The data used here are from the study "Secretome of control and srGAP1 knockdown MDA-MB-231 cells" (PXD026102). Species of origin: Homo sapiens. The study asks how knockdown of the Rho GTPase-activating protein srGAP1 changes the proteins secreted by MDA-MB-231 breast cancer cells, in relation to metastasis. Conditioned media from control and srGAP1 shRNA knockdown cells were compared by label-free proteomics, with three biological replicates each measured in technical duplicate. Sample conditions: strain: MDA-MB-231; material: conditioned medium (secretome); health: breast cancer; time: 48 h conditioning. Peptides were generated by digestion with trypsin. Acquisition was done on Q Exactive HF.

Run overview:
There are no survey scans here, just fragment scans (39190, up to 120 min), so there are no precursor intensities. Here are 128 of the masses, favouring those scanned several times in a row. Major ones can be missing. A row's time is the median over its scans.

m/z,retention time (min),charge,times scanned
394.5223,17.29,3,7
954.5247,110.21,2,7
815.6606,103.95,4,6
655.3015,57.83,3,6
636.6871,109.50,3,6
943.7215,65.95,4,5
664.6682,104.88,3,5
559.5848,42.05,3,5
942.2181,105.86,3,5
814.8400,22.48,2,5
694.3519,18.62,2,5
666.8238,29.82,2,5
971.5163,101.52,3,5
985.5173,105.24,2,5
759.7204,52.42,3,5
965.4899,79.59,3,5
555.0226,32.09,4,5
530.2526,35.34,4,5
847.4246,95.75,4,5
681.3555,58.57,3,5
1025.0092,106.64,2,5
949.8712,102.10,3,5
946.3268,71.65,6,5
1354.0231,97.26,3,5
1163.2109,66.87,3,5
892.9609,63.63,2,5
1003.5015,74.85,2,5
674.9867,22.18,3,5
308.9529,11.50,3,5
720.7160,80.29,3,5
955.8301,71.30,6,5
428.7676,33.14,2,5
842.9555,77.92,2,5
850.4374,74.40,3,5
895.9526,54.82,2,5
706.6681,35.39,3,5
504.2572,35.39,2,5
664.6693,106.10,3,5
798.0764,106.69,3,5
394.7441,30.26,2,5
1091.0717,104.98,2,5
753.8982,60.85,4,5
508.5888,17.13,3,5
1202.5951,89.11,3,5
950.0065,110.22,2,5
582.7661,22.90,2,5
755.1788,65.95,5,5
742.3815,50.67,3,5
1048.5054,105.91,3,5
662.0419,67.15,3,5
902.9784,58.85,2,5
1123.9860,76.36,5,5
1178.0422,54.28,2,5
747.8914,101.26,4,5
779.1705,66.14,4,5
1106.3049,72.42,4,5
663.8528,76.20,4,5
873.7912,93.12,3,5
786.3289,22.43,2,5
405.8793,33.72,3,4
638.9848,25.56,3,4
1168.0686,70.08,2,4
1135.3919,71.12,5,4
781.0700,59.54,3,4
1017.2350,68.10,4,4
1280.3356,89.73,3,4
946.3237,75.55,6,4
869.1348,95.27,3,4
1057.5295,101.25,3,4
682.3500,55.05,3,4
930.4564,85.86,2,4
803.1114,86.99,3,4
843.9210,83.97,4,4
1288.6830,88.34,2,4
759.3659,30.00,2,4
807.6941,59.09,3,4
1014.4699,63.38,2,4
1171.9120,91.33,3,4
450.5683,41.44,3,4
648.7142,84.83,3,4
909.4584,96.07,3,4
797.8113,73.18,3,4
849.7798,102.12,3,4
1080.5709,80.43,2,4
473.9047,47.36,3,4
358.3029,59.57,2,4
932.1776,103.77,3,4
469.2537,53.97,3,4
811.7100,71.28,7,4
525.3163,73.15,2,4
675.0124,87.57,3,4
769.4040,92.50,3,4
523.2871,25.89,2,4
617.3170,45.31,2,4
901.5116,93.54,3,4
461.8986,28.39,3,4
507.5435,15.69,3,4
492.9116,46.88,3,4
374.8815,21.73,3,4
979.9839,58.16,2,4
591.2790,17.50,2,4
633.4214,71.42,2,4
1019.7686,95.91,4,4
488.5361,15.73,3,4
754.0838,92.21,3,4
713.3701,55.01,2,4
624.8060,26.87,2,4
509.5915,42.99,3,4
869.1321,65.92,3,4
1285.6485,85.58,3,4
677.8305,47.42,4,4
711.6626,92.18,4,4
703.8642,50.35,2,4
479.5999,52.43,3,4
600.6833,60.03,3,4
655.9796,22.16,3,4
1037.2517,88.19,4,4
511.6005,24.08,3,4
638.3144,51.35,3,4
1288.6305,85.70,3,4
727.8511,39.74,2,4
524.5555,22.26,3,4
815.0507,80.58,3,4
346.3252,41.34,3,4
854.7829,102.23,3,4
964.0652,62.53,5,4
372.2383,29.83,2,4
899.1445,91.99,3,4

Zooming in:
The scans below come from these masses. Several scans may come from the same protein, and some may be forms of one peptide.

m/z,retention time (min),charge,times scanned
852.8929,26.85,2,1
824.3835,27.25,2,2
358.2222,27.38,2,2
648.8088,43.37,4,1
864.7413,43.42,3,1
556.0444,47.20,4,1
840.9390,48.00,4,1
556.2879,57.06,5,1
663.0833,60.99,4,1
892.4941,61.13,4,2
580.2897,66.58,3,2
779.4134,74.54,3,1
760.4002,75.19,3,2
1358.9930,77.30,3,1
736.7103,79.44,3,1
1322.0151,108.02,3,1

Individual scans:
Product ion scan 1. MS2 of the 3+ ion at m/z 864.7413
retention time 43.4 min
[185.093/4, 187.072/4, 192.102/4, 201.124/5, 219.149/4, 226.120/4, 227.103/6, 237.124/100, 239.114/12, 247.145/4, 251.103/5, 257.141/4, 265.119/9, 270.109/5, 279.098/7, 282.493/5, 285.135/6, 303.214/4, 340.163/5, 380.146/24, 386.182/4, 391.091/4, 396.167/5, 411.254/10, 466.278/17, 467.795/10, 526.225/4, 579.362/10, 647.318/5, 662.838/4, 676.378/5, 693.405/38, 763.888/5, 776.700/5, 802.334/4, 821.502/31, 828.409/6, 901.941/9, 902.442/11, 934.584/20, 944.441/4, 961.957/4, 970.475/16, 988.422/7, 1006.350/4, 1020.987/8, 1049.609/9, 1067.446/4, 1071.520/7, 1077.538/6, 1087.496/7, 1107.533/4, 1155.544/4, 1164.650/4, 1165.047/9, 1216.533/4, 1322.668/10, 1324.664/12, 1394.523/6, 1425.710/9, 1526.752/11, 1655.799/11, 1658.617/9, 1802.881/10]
Peptide call: TYDATTHFETTC[Carbamidomethyl]DDIKNIYKR (99%)
Ion assignments: [(303.214, "y2 +KR"), (466.278, "y3 +Y"), (579.362, "y4 +I"), (693.405, "y5 +N"), (821.502, "y6 +K"), (411.254, "y6++"), (934.584, "y7 +I"), (467.795, "y7++"), (1049.609, "y8 +D"), (1164.650, "y9 +D"), (1324.664, "y10 +C[Carbamidomethyl]"), (662.838, "y10++"), (1425.710, "y11 +T"), (1526.752, "y12 +T"), (763.888, "y12++"), (1655.799, "y13 +E"), (828.409, "y13++"), (1802.881, "y14 +F"), (901.941, "y14++"), (970.475, "y15++ +H"), (1020.987, "y16++ +T"), (1071.520, "y17++ +T"), (776.700, "y19+++ +DA"), (265.119, "b2 +TY"), (380.146, "b3 +D"), (1658.617, "b14"), (676.378, "y5-NH3"), (961.957, "y15-NH3++"), (1155.544, "y19-H2O++"), (237.124, "a2"), (187.072, "int. DA"), (239.114, "int. TH"), (251.103, "int. YD-CO"), (257.141, "int. HF-CO"), (279.098, "int. YD"), (285.135, "int. HF"), (340.163, "int. TTH"), (386.182, "int. THF"), (391.091, "int. C[Carbamidomethyl]DD"), (902.442, "y14++ 13C")]

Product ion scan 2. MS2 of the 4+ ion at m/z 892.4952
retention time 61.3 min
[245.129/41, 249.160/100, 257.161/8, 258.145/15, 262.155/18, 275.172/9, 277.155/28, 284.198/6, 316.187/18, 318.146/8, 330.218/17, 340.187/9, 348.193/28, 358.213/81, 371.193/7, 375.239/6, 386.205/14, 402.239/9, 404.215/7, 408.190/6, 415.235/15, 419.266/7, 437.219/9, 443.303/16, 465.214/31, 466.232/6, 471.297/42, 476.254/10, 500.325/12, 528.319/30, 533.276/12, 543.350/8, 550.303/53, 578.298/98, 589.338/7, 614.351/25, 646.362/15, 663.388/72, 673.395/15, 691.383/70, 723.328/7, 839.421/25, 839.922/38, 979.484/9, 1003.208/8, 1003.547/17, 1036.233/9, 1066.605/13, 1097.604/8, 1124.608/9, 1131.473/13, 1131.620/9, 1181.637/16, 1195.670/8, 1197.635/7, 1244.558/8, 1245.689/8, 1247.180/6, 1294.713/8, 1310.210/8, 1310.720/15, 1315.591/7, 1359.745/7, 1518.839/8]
Peptide call: YIAIVSTTVETKEPEKEIRPALELLEPIEQK (90%)
Ion assignments: [(275.172, "y2 +QK"), (404.215, "y3 +E"), (614.351, "y5 +PI"), (1066.605, "y18++"), (1245.689, "y21++ +TKE"), (1310.210, "y22++ +E"), (1359.745, "y23++ +V"), (1003.208, "y26+++ +STT"), (1036.233, "y27+++ +V"), (1097.604, "y29+++ +AI"), (277.155, "b2 +YI"), (348.193, "b3 +A"), (257.161, "y2-H2O"), (258.145, "y2-NH3"), (386.205, "y3-H2O"), (1518.839, "y13-NH3"), (249.160, "a2"), (284.198, "int. AIV"), (340.187, "int. LEP"), (371.193, "int. IEQ"), (1003.547, "y26+++ 13C"), (1310.720, "y22++ 13C")]
Likely co-fragmented peptide: LNLEAINYMAADGDFK/2 at m/z 892.93, with y4 466.232, y7 723.328, y10 1131.473, y11 1244.558, y12 1315.591

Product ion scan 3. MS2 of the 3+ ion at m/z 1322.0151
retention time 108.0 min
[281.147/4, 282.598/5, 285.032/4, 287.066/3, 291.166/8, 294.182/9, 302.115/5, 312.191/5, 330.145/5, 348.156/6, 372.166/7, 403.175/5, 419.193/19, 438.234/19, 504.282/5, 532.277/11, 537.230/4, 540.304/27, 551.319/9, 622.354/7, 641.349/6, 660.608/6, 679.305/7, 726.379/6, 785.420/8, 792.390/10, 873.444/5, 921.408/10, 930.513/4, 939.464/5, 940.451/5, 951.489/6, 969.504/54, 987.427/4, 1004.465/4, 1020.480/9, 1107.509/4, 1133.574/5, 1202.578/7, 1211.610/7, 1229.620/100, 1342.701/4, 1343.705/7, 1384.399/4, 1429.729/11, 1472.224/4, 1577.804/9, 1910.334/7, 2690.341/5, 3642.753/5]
Peptide call: WGQVSEAYVSLLDLTPTILDWFSIPYPSYAIFGSK (90%)
Ion assignments: [(291.166, "y3 +GSK"), (438.234, "y4 +F"), (551.319, "y5 +I"), (622.354, "y6 +A"), (785.420, "y7 +Y"), (969.504, "y9 +PS"), (1229.620, "y11 +PY"), (1342.701, "y12 +I"), (1429.729, "y13 +S"), (939.464, "y16++ +DWF"), (372.166, "b3 +WGQ"), (921.408, "b8"), (1020.480, "b9 +V"), (1107.509, "b10 +S"), (951.489, "y9-H2O"), (1211.610, "y11-H2O"), (1202.578, "b11-H2O"), (294.182, "int. LTP-H2O"), (302.115, "int. DW"), (312.191, "int. LTP"), (330.145, "int. YPS-H2O"), (348.156, "int. YPS"), (419.193, "int. PSYA"), (532.277, "int. PSYAI"), (540.304, "int. PTILD"), (679.305, "int. PYPSYA"), (726.379, "int. PTILDW"), (1343.705, "y12 13C")]

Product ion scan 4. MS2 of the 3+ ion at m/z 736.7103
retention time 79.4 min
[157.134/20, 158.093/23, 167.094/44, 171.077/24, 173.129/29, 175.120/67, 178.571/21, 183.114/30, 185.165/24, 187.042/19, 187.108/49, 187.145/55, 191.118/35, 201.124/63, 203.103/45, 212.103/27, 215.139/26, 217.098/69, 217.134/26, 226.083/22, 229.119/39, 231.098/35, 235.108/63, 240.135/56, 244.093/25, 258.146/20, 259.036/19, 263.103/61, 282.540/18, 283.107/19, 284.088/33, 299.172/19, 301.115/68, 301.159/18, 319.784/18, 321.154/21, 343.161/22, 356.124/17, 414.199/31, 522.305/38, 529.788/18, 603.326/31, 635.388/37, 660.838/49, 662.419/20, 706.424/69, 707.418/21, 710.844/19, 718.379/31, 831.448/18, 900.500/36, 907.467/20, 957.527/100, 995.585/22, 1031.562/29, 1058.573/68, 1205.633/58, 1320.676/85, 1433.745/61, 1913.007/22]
Peptide call: FDLGQDVIDFTGH[Carbamidomethyl]ALALYR (90%)
Ion assignments: [(175.120, "y1 +R"), (522.305, "y4 +ALY"), (635.388, "y5 +L"), (706.424, "y6 +A"), (900.500, "y7 +H[Carbamidomethyl]"), (957.527, "y8 +G"), (1058.573, "y9 +T"), (529.788, "y9++"), (1205.633, "y10 +F"), (603.326, "y10++"), (1320.676, "y11 +D"), (660.838, "y11++"), (1433.745, "y12 +I"), (263.103, "b2 +FD"), (158.093, "y1-NH3"), (321.154, "y2-NH3"), (235.108, "a2"), (201.124, "int. DL-CO"), (229.119, "int. DL"), (244.093, "int. QD"), (299.172, "int. LGQ"), (301.115, "int. GQD"), (343.161, "int. QDV"), (414.199, "int. DLGQ")]

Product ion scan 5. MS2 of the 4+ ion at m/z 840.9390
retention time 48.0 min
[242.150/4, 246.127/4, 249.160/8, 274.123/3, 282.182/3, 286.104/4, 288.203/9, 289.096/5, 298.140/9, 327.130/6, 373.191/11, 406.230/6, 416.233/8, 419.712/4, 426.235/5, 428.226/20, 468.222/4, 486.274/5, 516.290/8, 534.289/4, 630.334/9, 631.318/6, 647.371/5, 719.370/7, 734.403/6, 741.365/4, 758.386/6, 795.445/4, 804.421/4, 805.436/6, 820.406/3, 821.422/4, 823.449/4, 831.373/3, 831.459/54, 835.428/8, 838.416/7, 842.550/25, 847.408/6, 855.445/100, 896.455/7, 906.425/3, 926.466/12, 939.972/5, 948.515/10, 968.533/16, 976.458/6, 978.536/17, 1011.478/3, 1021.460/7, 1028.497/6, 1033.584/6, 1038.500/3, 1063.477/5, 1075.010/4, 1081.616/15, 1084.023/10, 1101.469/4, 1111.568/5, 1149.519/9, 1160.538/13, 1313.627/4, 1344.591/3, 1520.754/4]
Peptide call: VIC[Carbamidomethyl]ILSHPIKNTN[Deamidated]DANSC[Carbamidomethyl]QIIIPQNQVNR (35%); else VIC[Carbamidomethyl]ILSHPIKN[Deamidated]TNDANSC[Carbamidomethyl]QIIIPQNQVNR (30%); else VIC[Carbamidomethyl]ILSHPIKNTNDAN[Deamidated]SC[Carbamidomethyl]QIIIPQNQVNR (25%)
Ion assignments for the leading candidate: [(516.290, "y4"), (630.334, "y5 +N"), (758.386, "y6 +Q"), (855.445, "y7 +P"), (428.226, "y7++"), (968.533, "y8 +I"), (1081.616, "y9 +I"), (373.191, "b3 +VIC[Carbamidomethyl]"), (486.274, "b4 +I"), (823.449, "b7 +LSH"), (1033.584, "b9 +PI"), (896.455, "b16++"), (939.972, "b17++ +S"), (1084.023, "b19++ +C[Carbamidomethyl]Q"), (741.365, "y6-NH3"), (838.416, "y7-NH3"), (419.712, "y7-NH3++"), (926.466, "y16-H2O++"), (805.436, "b7-H2O"), (1011.478, "b18-NH3++"), (1075.010, "b19-H2O++"), (242.150, "int. QI"), (246.127, "int. IC[Carbamidomethyl]-CO"), (274.123, "int. IC[Carbamidomethyl]"), (289.096, "int. C[Carbamidomethyl]Q"), (468.222, "int. PQNQ")]

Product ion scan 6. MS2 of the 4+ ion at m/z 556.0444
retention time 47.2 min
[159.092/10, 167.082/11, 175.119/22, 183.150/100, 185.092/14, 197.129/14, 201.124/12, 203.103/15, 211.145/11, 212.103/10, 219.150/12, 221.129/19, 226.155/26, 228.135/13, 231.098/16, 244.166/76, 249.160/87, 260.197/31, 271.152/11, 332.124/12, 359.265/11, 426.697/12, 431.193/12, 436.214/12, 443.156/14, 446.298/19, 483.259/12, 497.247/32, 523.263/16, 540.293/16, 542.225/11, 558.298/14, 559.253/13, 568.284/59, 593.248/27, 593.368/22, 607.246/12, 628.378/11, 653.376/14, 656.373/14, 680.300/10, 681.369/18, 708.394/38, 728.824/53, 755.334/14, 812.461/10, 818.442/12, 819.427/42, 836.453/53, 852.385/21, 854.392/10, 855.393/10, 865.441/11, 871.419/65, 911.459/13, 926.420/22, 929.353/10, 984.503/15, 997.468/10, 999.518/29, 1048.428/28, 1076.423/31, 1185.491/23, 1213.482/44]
Peptide call: RNPEAITEVVQLPNHFSNR (99%)
Ion assignments: [(175.119, "y1 +R"), (523.263, "y4 +FSN"), (871.419, "y7 +PNH"), (436.214, "y7++"), (984.503, "y8 +L"), (271.152, "b2 +RN"), (497.247, "b4 +PE"), (568.284, "b5 +A"), (681.369, "b6 +I"), (911.459, "b8 +TE"), (854.392, "y7-NH3"), (818.442, "y14-H2O++"), (540.293, "a5"), (653.376, "a6"), (855.393, "y7-NH3 13C")]

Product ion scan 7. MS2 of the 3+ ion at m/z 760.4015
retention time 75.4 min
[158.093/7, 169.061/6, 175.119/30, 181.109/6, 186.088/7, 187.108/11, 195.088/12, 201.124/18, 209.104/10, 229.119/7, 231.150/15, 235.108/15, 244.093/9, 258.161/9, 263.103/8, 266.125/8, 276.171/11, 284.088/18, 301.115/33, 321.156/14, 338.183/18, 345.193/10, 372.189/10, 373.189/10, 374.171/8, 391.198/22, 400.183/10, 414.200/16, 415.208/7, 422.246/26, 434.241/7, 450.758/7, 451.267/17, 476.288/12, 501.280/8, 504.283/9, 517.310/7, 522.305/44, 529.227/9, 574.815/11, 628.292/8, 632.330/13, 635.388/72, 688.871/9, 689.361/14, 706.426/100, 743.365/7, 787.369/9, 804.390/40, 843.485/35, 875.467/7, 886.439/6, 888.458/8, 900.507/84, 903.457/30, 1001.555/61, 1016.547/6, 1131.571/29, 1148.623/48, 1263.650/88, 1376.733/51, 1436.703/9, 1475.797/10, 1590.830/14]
Against scan 4, this peptide measures about 71.07 Da heavier. Recurring here: scan 4's y1, y4, y5 and y6.
Peptide call: KFDLGQDVIDFTGHALALYR (99%)
Ion assignments: [(175.119, "y1 +R"), (338.183, "y2 +Y"), (451.267, "y3 +L"), (522.305, "y4 +A"), (635.388, "y5 +L"), (706.426, "y6 +A"), (843.485, "y7 +H"), (422.246, "y7++"), (900.507, "y8 +G"), (450.758, "y8++"), (1001.555, "y9 +T"), (501.280, "y9++"), (1148.623, "y10 +F"), (574.815, "y10++"), (1263.650, "y11 +D"), (632.330, "y11++"), (1376.733, "y12 +I"), (688.871, "y12++"), (1475.797, "y13 +V"), (1590.830, "y14 +D"), (888.458, "y16++ +GQ"), (276.171, "b2 +KF"), (391.198, "b3 +D"), (504.283, "b4 +L"), (689.361, "b6 +GQ"), (804.390, "b7 +D"), (903.457, "b8 +V"), (1016.547, "b9 +I"), (1131.571, "b10 +D"), (1436.703, "b13 +FTG"), (158.093, "y1-NH3"), (321.156, "y2-NH3"), (434.241, "y3-NH3"), (258.161, "b2-H2O"), (373.189, "b3-H2O"), (374.171, "b3-NH3"), (787.369, "b7-NH3"), (886.439, "b8-NH3"), (476.288, "a4"), (875.467, "a8"), (181.109, "int. HA-CO"), (186.088, "int. GQ"), (195.088, "int. GH"), (201.124, "int. DL-CO"), (209.104, "int. HA"), (229.119, "int. DL"), (235.108, "int. FD-CO"), (244.093, "int. QD"), (263.103, "int. FD"), (266.125, "int. GHA"), (301.115, "int. GQD"), (400.183, "int. GQDV"), (414.200, "int. DLGQ")]

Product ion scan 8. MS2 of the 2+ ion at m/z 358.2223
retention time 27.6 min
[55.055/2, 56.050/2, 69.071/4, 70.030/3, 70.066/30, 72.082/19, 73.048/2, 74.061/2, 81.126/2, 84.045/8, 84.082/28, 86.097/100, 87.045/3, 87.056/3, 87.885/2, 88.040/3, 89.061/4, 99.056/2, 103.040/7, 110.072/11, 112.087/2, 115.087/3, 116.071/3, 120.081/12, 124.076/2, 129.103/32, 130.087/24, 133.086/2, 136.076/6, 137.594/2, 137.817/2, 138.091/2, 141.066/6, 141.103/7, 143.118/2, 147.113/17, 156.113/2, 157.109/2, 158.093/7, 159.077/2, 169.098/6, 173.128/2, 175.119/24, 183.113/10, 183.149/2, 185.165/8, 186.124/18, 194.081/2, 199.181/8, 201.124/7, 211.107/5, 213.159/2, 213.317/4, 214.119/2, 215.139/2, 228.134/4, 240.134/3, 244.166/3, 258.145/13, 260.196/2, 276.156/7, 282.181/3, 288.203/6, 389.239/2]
Peptide call: no reliable match

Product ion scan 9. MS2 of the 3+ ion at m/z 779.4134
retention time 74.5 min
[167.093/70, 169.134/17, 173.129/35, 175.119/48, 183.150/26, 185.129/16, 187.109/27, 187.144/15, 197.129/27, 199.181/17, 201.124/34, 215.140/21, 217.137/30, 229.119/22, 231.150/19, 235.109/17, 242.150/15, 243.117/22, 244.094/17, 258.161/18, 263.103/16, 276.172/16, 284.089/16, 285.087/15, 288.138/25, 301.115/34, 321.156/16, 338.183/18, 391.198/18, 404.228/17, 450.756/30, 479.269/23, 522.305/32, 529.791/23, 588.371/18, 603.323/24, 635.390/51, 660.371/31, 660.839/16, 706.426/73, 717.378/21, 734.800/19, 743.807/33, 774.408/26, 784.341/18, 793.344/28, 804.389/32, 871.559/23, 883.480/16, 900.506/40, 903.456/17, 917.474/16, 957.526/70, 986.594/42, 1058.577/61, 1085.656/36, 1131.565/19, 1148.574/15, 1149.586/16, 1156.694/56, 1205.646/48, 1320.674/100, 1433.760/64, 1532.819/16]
Relative to scan 7, this peptide measures about 57.04 Da heavier. Recurring here: scan 7's b7, b8, b10, y1, y2, y4, y5 and y6. Moved by the same mass, divided by the ion's charge: that scan's y7 to 900.506, y7++ to 450.756, y8 to 957.526, y8++ to 479.269, y9 to 1058.577.
Peptide call: KFDLGQDVIDFTGH[Carbamidomethyl]ALALYR (90%)
Ion assignments: [(175.119, "y1 +R"), (338.183, "y2 +Y"), (522.305, "y4 +AL"), (635.390, "y5 +L"), (706.426, "y6 +A"), (900.506, "y7 +H[Carbamidomethyl]"), (450.756, "y7++"), (957.526, "y8 +G"), (479.269, "y8++"), (1058.577, "y9 +T"), (529.791, "y9++"), (1205.646, "y10 +F"), (603.323, "y10++"), (1320.674, "y11 +D"), (660.839, "y11++"), (1433.760, "y12 +I"), (717.378, "y12++"), (1532.819, "y13 +V"), (276.172, "b2 +KF"), (391.198, "b3 +D"), (804.389, "b7"), (903.456, "b8 +V"), (1131.565, "b10 +ID"), (321.156, "y2-NH3"), (883.480, "y7-NH3"), (258.161, "b2-H2O"), (185.129, "int. AL"), (201.124, "int. DL-CO"), (229.119, "int. DL"), (235.109, "int. FD-CO"), (244.094, "int. QD"), (263.103, "int. FD"), (301.115, "int. GQD")]

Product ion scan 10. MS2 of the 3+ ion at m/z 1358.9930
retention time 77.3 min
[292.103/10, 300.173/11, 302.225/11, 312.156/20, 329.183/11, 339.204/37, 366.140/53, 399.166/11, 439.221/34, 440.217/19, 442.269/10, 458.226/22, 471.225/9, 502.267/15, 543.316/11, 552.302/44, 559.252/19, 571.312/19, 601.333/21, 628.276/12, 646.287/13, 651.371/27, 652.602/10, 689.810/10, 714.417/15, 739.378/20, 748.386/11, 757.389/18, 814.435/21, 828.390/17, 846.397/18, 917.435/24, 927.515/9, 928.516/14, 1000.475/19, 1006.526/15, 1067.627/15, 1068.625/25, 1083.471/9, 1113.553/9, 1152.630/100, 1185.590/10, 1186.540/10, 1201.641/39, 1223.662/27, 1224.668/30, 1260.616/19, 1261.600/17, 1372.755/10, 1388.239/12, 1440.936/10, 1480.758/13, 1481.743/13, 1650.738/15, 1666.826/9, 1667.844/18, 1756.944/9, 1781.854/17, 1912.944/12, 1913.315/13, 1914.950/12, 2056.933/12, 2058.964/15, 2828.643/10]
Peptide call: ETVQLWPGPSGYSSLATLEGSMDGEEQAPQLYVLYEK at M+2 (90%)
Ion assignments: [(439.221, "y3 +YEK"), (552.302, "y4 +L"), (651.371, "y5 +V"), (814.435, "y6 +Y"), (927.515, "y7 +L"), (1152.630, "y9 +PQ"), (1223.662, "y10 +A"), (1480.758, "y12 +EQ"), (1666.826, "y14 +GE"), (1781.854, "y15 +D"), (1000.475, "y17++ +SM"), (2056.933, "y18 +G"), (458.226, "b4"), (571.312, "b5 +L"), (757.389, "b6 +W"), (1912.944, "y35-H2O++"), (312.156, "b3-H2O"), (440.217, "b4-H2O"), (739.378, "b6-H2O"), (543.316, "a5"), (329.183, "int. TVQ"), (339.204, "int. PQL"), (442.269, "int. TVQL"), (502.267, "int. PQLY"), (559.252, "int. PGPSGY"), (601.333, "int. PQLYV"), (714.417, "int. PQLYVL"), (928.516, "y7 13C"), (1224.668, "y10 13C")]

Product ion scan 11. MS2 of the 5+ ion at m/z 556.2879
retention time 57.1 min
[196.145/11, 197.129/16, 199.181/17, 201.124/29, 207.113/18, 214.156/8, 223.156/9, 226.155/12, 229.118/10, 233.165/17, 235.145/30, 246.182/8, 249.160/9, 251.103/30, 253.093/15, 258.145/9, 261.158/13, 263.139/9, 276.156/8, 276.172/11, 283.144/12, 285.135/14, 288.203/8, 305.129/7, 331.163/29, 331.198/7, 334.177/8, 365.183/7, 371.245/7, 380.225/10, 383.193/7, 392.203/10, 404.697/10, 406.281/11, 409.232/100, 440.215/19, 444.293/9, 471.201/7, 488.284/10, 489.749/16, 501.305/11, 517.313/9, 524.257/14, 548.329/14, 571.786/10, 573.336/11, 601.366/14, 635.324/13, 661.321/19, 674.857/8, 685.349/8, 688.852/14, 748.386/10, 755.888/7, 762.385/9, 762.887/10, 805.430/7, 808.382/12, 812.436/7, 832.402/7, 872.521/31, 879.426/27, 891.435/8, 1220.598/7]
Peptide call: KFLQTQDDRPFFLYVAFHDPHR (90%)
Ion assignments: [(409.232, "y3 +PHR"), (524.257, "y4 +D"), (661.321, "y5 +H"), (331.163, "y5++"), (808.382, "y6 +F"), (404.697, "y6++"), (879.426, "y7 +A"), (440.215, "y7++"), (489.749, "y8++ +V"), (276.172, "b2 +KF"), (517.313, "b4 +LQ"), (688.852, "b11++"), (762.385, "b12++ +F"), (392.203, "y3-NH3"), (371.245, "b3-H2O"), (334.177, "int. YVA"), (471.201, "int. AFHD"), (762.887, "b12++ 13C")]

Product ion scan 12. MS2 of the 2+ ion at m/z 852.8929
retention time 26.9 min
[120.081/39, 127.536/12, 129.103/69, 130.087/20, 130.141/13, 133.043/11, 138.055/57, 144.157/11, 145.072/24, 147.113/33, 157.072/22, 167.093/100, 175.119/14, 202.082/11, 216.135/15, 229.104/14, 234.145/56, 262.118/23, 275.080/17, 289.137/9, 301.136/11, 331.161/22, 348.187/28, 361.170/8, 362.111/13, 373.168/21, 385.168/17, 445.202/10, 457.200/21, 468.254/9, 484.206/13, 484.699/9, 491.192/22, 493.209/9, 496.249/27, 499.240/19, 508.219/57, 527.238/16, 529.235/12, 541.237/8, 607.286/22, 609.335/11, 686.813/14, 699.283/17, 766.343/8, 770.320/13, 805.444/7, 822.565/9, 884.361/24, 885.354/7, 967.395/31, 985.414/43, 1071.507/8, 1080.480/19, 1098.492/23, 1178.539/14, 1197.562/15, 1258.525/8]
Peptide call: FNAH[Carbamidomethyl]GDANTIVC[Carbamidomethyl]NSK (75%)
Ion assignments: [(147.113, "y1 +K"), (234.145, "y2 +S"), (348.187, "y3 +N"), (508.219, "y4 +C[Carbamidomethyl]"), (607.286, "y5 +V"), (1178.539, "y11"), (686.813, "y12++ +H[Carbamidomethyl]"), (262.118, "b2 +FN"), (527.238, "b4 +AH[Carbamidomethyl]"), (699.283, "b6 +GD"), (770.320, "b7 +A"), (884.361, "b8 +N"), (985.414, "b9 +T"), (493.209, "b9++"), (1098.492, "b10 +I"), (1197.562, "b11 +V"), (129.103, "y1-H2O"), (130.087, "y1-NH3"), (216.135, "y2-H2O"), (331.161, "y3-NH3"), (491.192, "y4-NH3"), (967.395, "b9-H2O"), (484.206, "b9-H2O++"), (484.699, "b9-NH3++"), (1080.480, "b10-H2O"), (541.237, "b10-NH3++"), (499.240, "a4"), (202.082, "int. NS"), (275.080, "int. C[Carbamidomethyl]N"), (362.111, "int. C[Carbamidomethyl]NS"), (120.081, "imm(F)"), (133.043, "imm(C(cam))")]

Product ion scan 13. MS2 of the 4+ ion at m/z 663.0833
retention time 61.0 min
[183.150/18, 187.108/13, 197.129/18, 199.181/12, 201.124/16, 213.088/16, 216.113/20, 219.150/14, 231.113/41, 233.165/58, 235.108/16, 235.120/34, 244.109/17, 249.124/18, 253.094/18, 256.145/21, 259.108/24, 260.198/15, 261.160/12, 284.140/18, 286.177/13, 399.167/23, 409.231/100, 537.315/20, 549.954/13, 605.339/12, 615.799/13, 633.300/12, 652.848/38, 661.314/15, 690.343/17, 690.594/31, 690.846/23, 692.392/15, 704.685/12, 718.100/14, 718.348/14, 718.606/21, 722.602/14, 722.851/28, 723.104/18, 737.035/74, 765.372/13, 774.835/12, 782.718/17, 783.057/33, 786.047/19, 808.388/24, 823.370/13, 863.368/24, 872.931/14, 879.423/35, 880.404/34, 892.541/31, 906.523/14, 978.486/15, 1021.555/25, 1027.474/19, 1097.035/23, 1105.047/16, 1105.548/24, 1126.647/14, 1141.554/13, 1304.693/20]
Compared with scan 11, this peptide measures about 128.10 Da lighter. Recurring here: scan 11's y3, y5, y6 and y7.
Peptide call: FLQTQDDRPFFLYVAFHDPHR (90%)
Ion assignments: [(409.231, "y3 +PHR"), (661.314, "y5 +HD"), (808.388, "y6 +F"), (879.423, "y7 +A"), (978.486, "y8 +V"), (1141.554, "y9 +Y"), (261.160, "b2 +FL"), (615.799, "b10-H2O++"), (233.165, "a2")]

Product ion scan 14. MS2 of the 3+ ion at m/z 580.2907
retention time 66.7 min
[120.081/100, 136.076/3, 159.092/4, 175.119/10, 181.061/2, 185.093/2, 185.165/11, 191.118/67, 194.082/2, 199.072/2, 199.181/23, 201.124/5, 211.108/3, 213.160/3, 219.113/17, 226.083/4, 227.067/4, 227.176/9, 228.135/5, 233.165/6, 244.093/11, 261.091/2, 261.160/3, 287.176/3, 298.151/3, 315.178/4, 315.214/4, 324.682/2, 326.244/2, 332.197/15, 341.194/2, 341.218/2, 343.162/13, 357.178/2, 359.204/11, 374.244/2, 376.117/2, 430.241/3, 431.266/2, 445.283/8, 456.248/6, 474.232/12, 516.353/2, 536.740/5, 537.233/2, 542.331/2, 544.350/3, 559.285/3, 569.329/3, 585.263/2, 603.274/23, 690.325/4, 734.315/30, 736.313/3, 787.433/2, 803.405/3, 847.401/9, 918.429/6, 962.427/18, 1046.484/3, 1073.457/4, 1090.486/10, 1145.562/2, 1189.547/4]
Peptide call: MTQLEMEIQEAFLR (40%)
Ion assignments: [(175.119, "y1 +R"), (474.232, "b4"), (603.274, "b5 +E"), (734.315, "b6 +M"), (430.241, "y7-NH3++"), (585.263, "b5-H2O"), (332.197, "int. AFL"), (120.081, "imm(F)")]

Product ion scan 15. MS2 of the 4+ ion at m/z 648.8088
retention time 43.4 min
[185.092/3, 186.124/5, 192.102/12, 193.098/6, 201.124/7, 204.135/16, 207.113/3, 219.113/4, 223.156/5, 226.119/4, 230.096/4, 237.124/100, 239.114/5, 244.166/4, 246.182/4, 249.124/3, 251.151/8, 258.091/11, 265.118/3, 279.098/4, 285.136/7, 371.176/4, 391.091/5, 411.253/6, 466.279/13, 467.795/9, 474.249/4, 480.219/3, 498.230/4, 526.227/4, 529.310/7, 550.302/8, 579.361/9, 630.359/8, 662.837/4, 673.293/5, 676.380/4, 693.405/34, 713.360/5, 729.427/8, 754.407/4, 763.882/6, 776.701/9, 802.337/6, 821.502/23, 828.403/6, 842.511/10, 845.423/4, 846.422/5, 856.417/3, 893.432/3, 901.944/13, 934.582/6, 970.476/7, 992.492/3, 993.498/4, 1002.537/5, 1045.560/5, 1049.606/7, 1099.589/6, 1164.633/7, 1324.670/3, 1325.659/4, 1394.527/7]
Same neutral mass as scan 1, in a different charge state and at about the same time. Shared peaks include that scan's y9, y10, y10++, y12++, y13++, y14++, y15++ and y19+++.
Peptide call: TYDATTHFETTC[Carbamidomethyl]DDIKNIYKR (99%)
Ion assignments: [(466.279, "y3 +YKR"), (579.361, "y4 +I"), (693.405, "y5 +N"), (821.502, "y6 +K"), (411.253, "y6++"), (934.582, "y7 +I"), (467.795, "y7++"), (1049.606, "y8 +D"), (1164.633, "y9 +D"), (1324.670, "y10 +C[Carbamidomethyl]"), (662.837, "y10++"), (713.360, "y11++ +T"), (763.882, "y12++ +T"), (828.403, "y13++ +E"), (901.944, "y14++ +F"), (970.476, "y15++ +H"), (776.701, "y19+++"), (265.118, "b2 +TY"), (676.380, "y5-NH3"), (893.432, "y14-NH3++"), (237.124, "a2"), (239.114, "int. TH"), (279.098, "int. YD"), (285.136, "int. HF"), (391.091, "int. C[Carbamidomethyl]DD")]
Likely co-fragmented peptide: VVPC[Carbamidomethyl]LVTPVTGR/2 at m/z 649.37, with y5 529.310, y6 630.359, y7 729.427, y8 842.511, y9 1002.537, y10 1099.589

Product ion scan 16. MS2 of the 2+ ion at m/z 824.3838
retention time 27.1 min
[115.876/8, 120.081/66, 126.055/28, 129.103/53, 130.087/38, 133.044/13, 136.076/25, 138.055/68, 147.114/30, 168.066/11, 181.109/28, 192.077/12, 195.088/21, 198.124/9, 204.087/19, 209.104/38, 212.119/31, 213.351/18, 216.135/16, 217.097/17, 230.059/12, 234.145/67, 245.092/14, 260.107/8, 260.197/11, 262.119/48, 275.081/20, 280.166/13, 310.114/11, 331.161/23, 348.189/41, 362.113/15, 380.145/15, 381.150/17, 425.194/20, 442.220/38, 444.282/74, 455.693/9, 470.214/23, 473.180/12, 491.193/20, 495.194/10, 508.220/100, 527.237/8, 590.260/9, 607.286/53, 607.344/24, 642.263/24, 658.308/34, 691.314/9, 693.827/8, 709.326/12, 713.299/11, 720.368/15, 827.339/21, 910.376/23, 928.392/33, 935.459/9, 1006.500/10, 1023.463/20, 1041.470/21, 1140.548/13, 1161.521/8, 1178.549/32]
Peptide call: FNAHGDANTIVC[Carbamidomethyl]NSK (99%)
Ion assignments: [(147.114, "y1 +K"), (234.145, "y2 +S"), (348.189, "y3 +N"), (508.220, "y4 +C[Carbamidomethyl]"), (607.286, "y5 +V"), (720.368, "y6 +I"), (935.459, "y8 +NT"), (1006.500, "y9 +A"), (1178.549, "y11 +GD"), (658.308, "y12++ +H"), (693.827, "y13++ +A"), (262.119, "b2 +FN"), (470.214, "b4 +AH"), (527.237, "b5 +G"), (642.263, "b6 +D"), (713.299, "b7 +A"), (827.339, "b8 +N"), (928.392, "b9 +T"), (1041.470, "b10 +I"), (1140.548, "b11 +V"), (129.103, "y1-H2O"), (130.087, "y1-NH3"), (216.135, "y2-H2O"), (331.161, "y3-NH3"), (491.193, "y4-NH3"), (590.260, "y5-NH3"), (1161.521, "y11-NH3"), (245.092, "b2-NH3"), (910.376, "b9-H2O"), (455.693, "b9-H2O++"), (1023.463, "b10-H2O"), (442.220, "a4"), (181.109, "int. AH-CO"), (195.088, "int. HG"), (209.104, "int. AH"), (260.107, "int. VC[Carbamidomethyl]"), (275.081, "int. C[Carbamidomethyl]N"), (310.114, "int. HGD"), (362.113, "int. C[Carbamidomethyl]NS"), (381.150, "int. AHGD"), (120.081, "imm(F)"), (133.044, "imm(C(cam))")]

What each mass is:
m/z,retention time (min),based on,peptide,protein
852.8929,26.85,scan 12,FNAH[Carbamidomethyl]GDANTIVC[Carbamidomethyl]NSK (uncertain),"LGALS1, if the peptide is right"
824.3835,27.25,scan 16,FNAHGDANTIVC[Carbamidomethyl]NSK,LGALS1
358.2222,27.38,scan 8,unknown,-
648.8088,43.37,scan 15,TYDATTHFETTC[Carbamidomethyl]DDIKNIYKR,GDI2
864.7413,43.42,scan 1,TYDATTHFETTC[Carbamidomethyl]DDIKNIYKR,GDI2
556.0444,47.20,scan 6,RNPEAITEVVQLPNHFSNR,STC1
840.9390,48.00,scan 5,VIC[Carbamidomethyl]ILSHPIKNTN[Deamidated]DANSC[Carbamidomethyl]QIIIPQNQVNR (site uncertain),GDI2
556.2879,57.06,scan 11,KFLQTQDDRPFFLYVAFHDPHR,SGSH
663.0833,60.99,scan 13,FLQTQDDRPFFLYVAFHDPHR,SGSH
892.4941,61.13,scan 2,YIAIVSTTVETKEPEKEIRPALELLEPIEQK,GDI2
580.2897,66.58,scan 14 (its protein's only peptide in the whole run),MTQLEMEIQEAFLR (only a guess),"DENND4C, if the peptide is right (rests on one peptide)"
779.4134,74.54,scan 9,KFDLGQDVIDFTGH[Carbamidomethyl]ALALYR,GDI2 (or a close relative)
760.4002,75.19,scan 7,KFDLGQDVIDFTGHALALYR,GDI2 (or a close relative)
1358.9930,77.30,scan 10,ETVQLWPGPSGYSSLATLEGSMDGEEQAPQLYVLYEK at M+2,NEU1
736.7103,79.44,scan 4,FDLGQDVIDFTGH[Carbamidomethyl]ALALYR,GDI2 (or a close relative)
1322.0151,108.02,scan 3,WGQVSEAYVSLLDLTPTILDWFSIPYPSYAIFGSK,SGSH

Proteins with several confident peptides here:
- Scans 1, 2, 4, 5, 7, 9 and 15: 5 peptides of Rab GDP dissociation inhibitor beta (GDI2, P50395). These scans cover residues 174-193, 300-328, 349-379 and 403-423 of its 445 residues. 2 of the peptides could also come from a close relative.
- Scans 3, 11 and 13: 3 peptides of N-sulphoglucosamine sulphohydrolase (SGSH, P51688). These scans cover residues 161-182 and 305-339 of its 502 residues.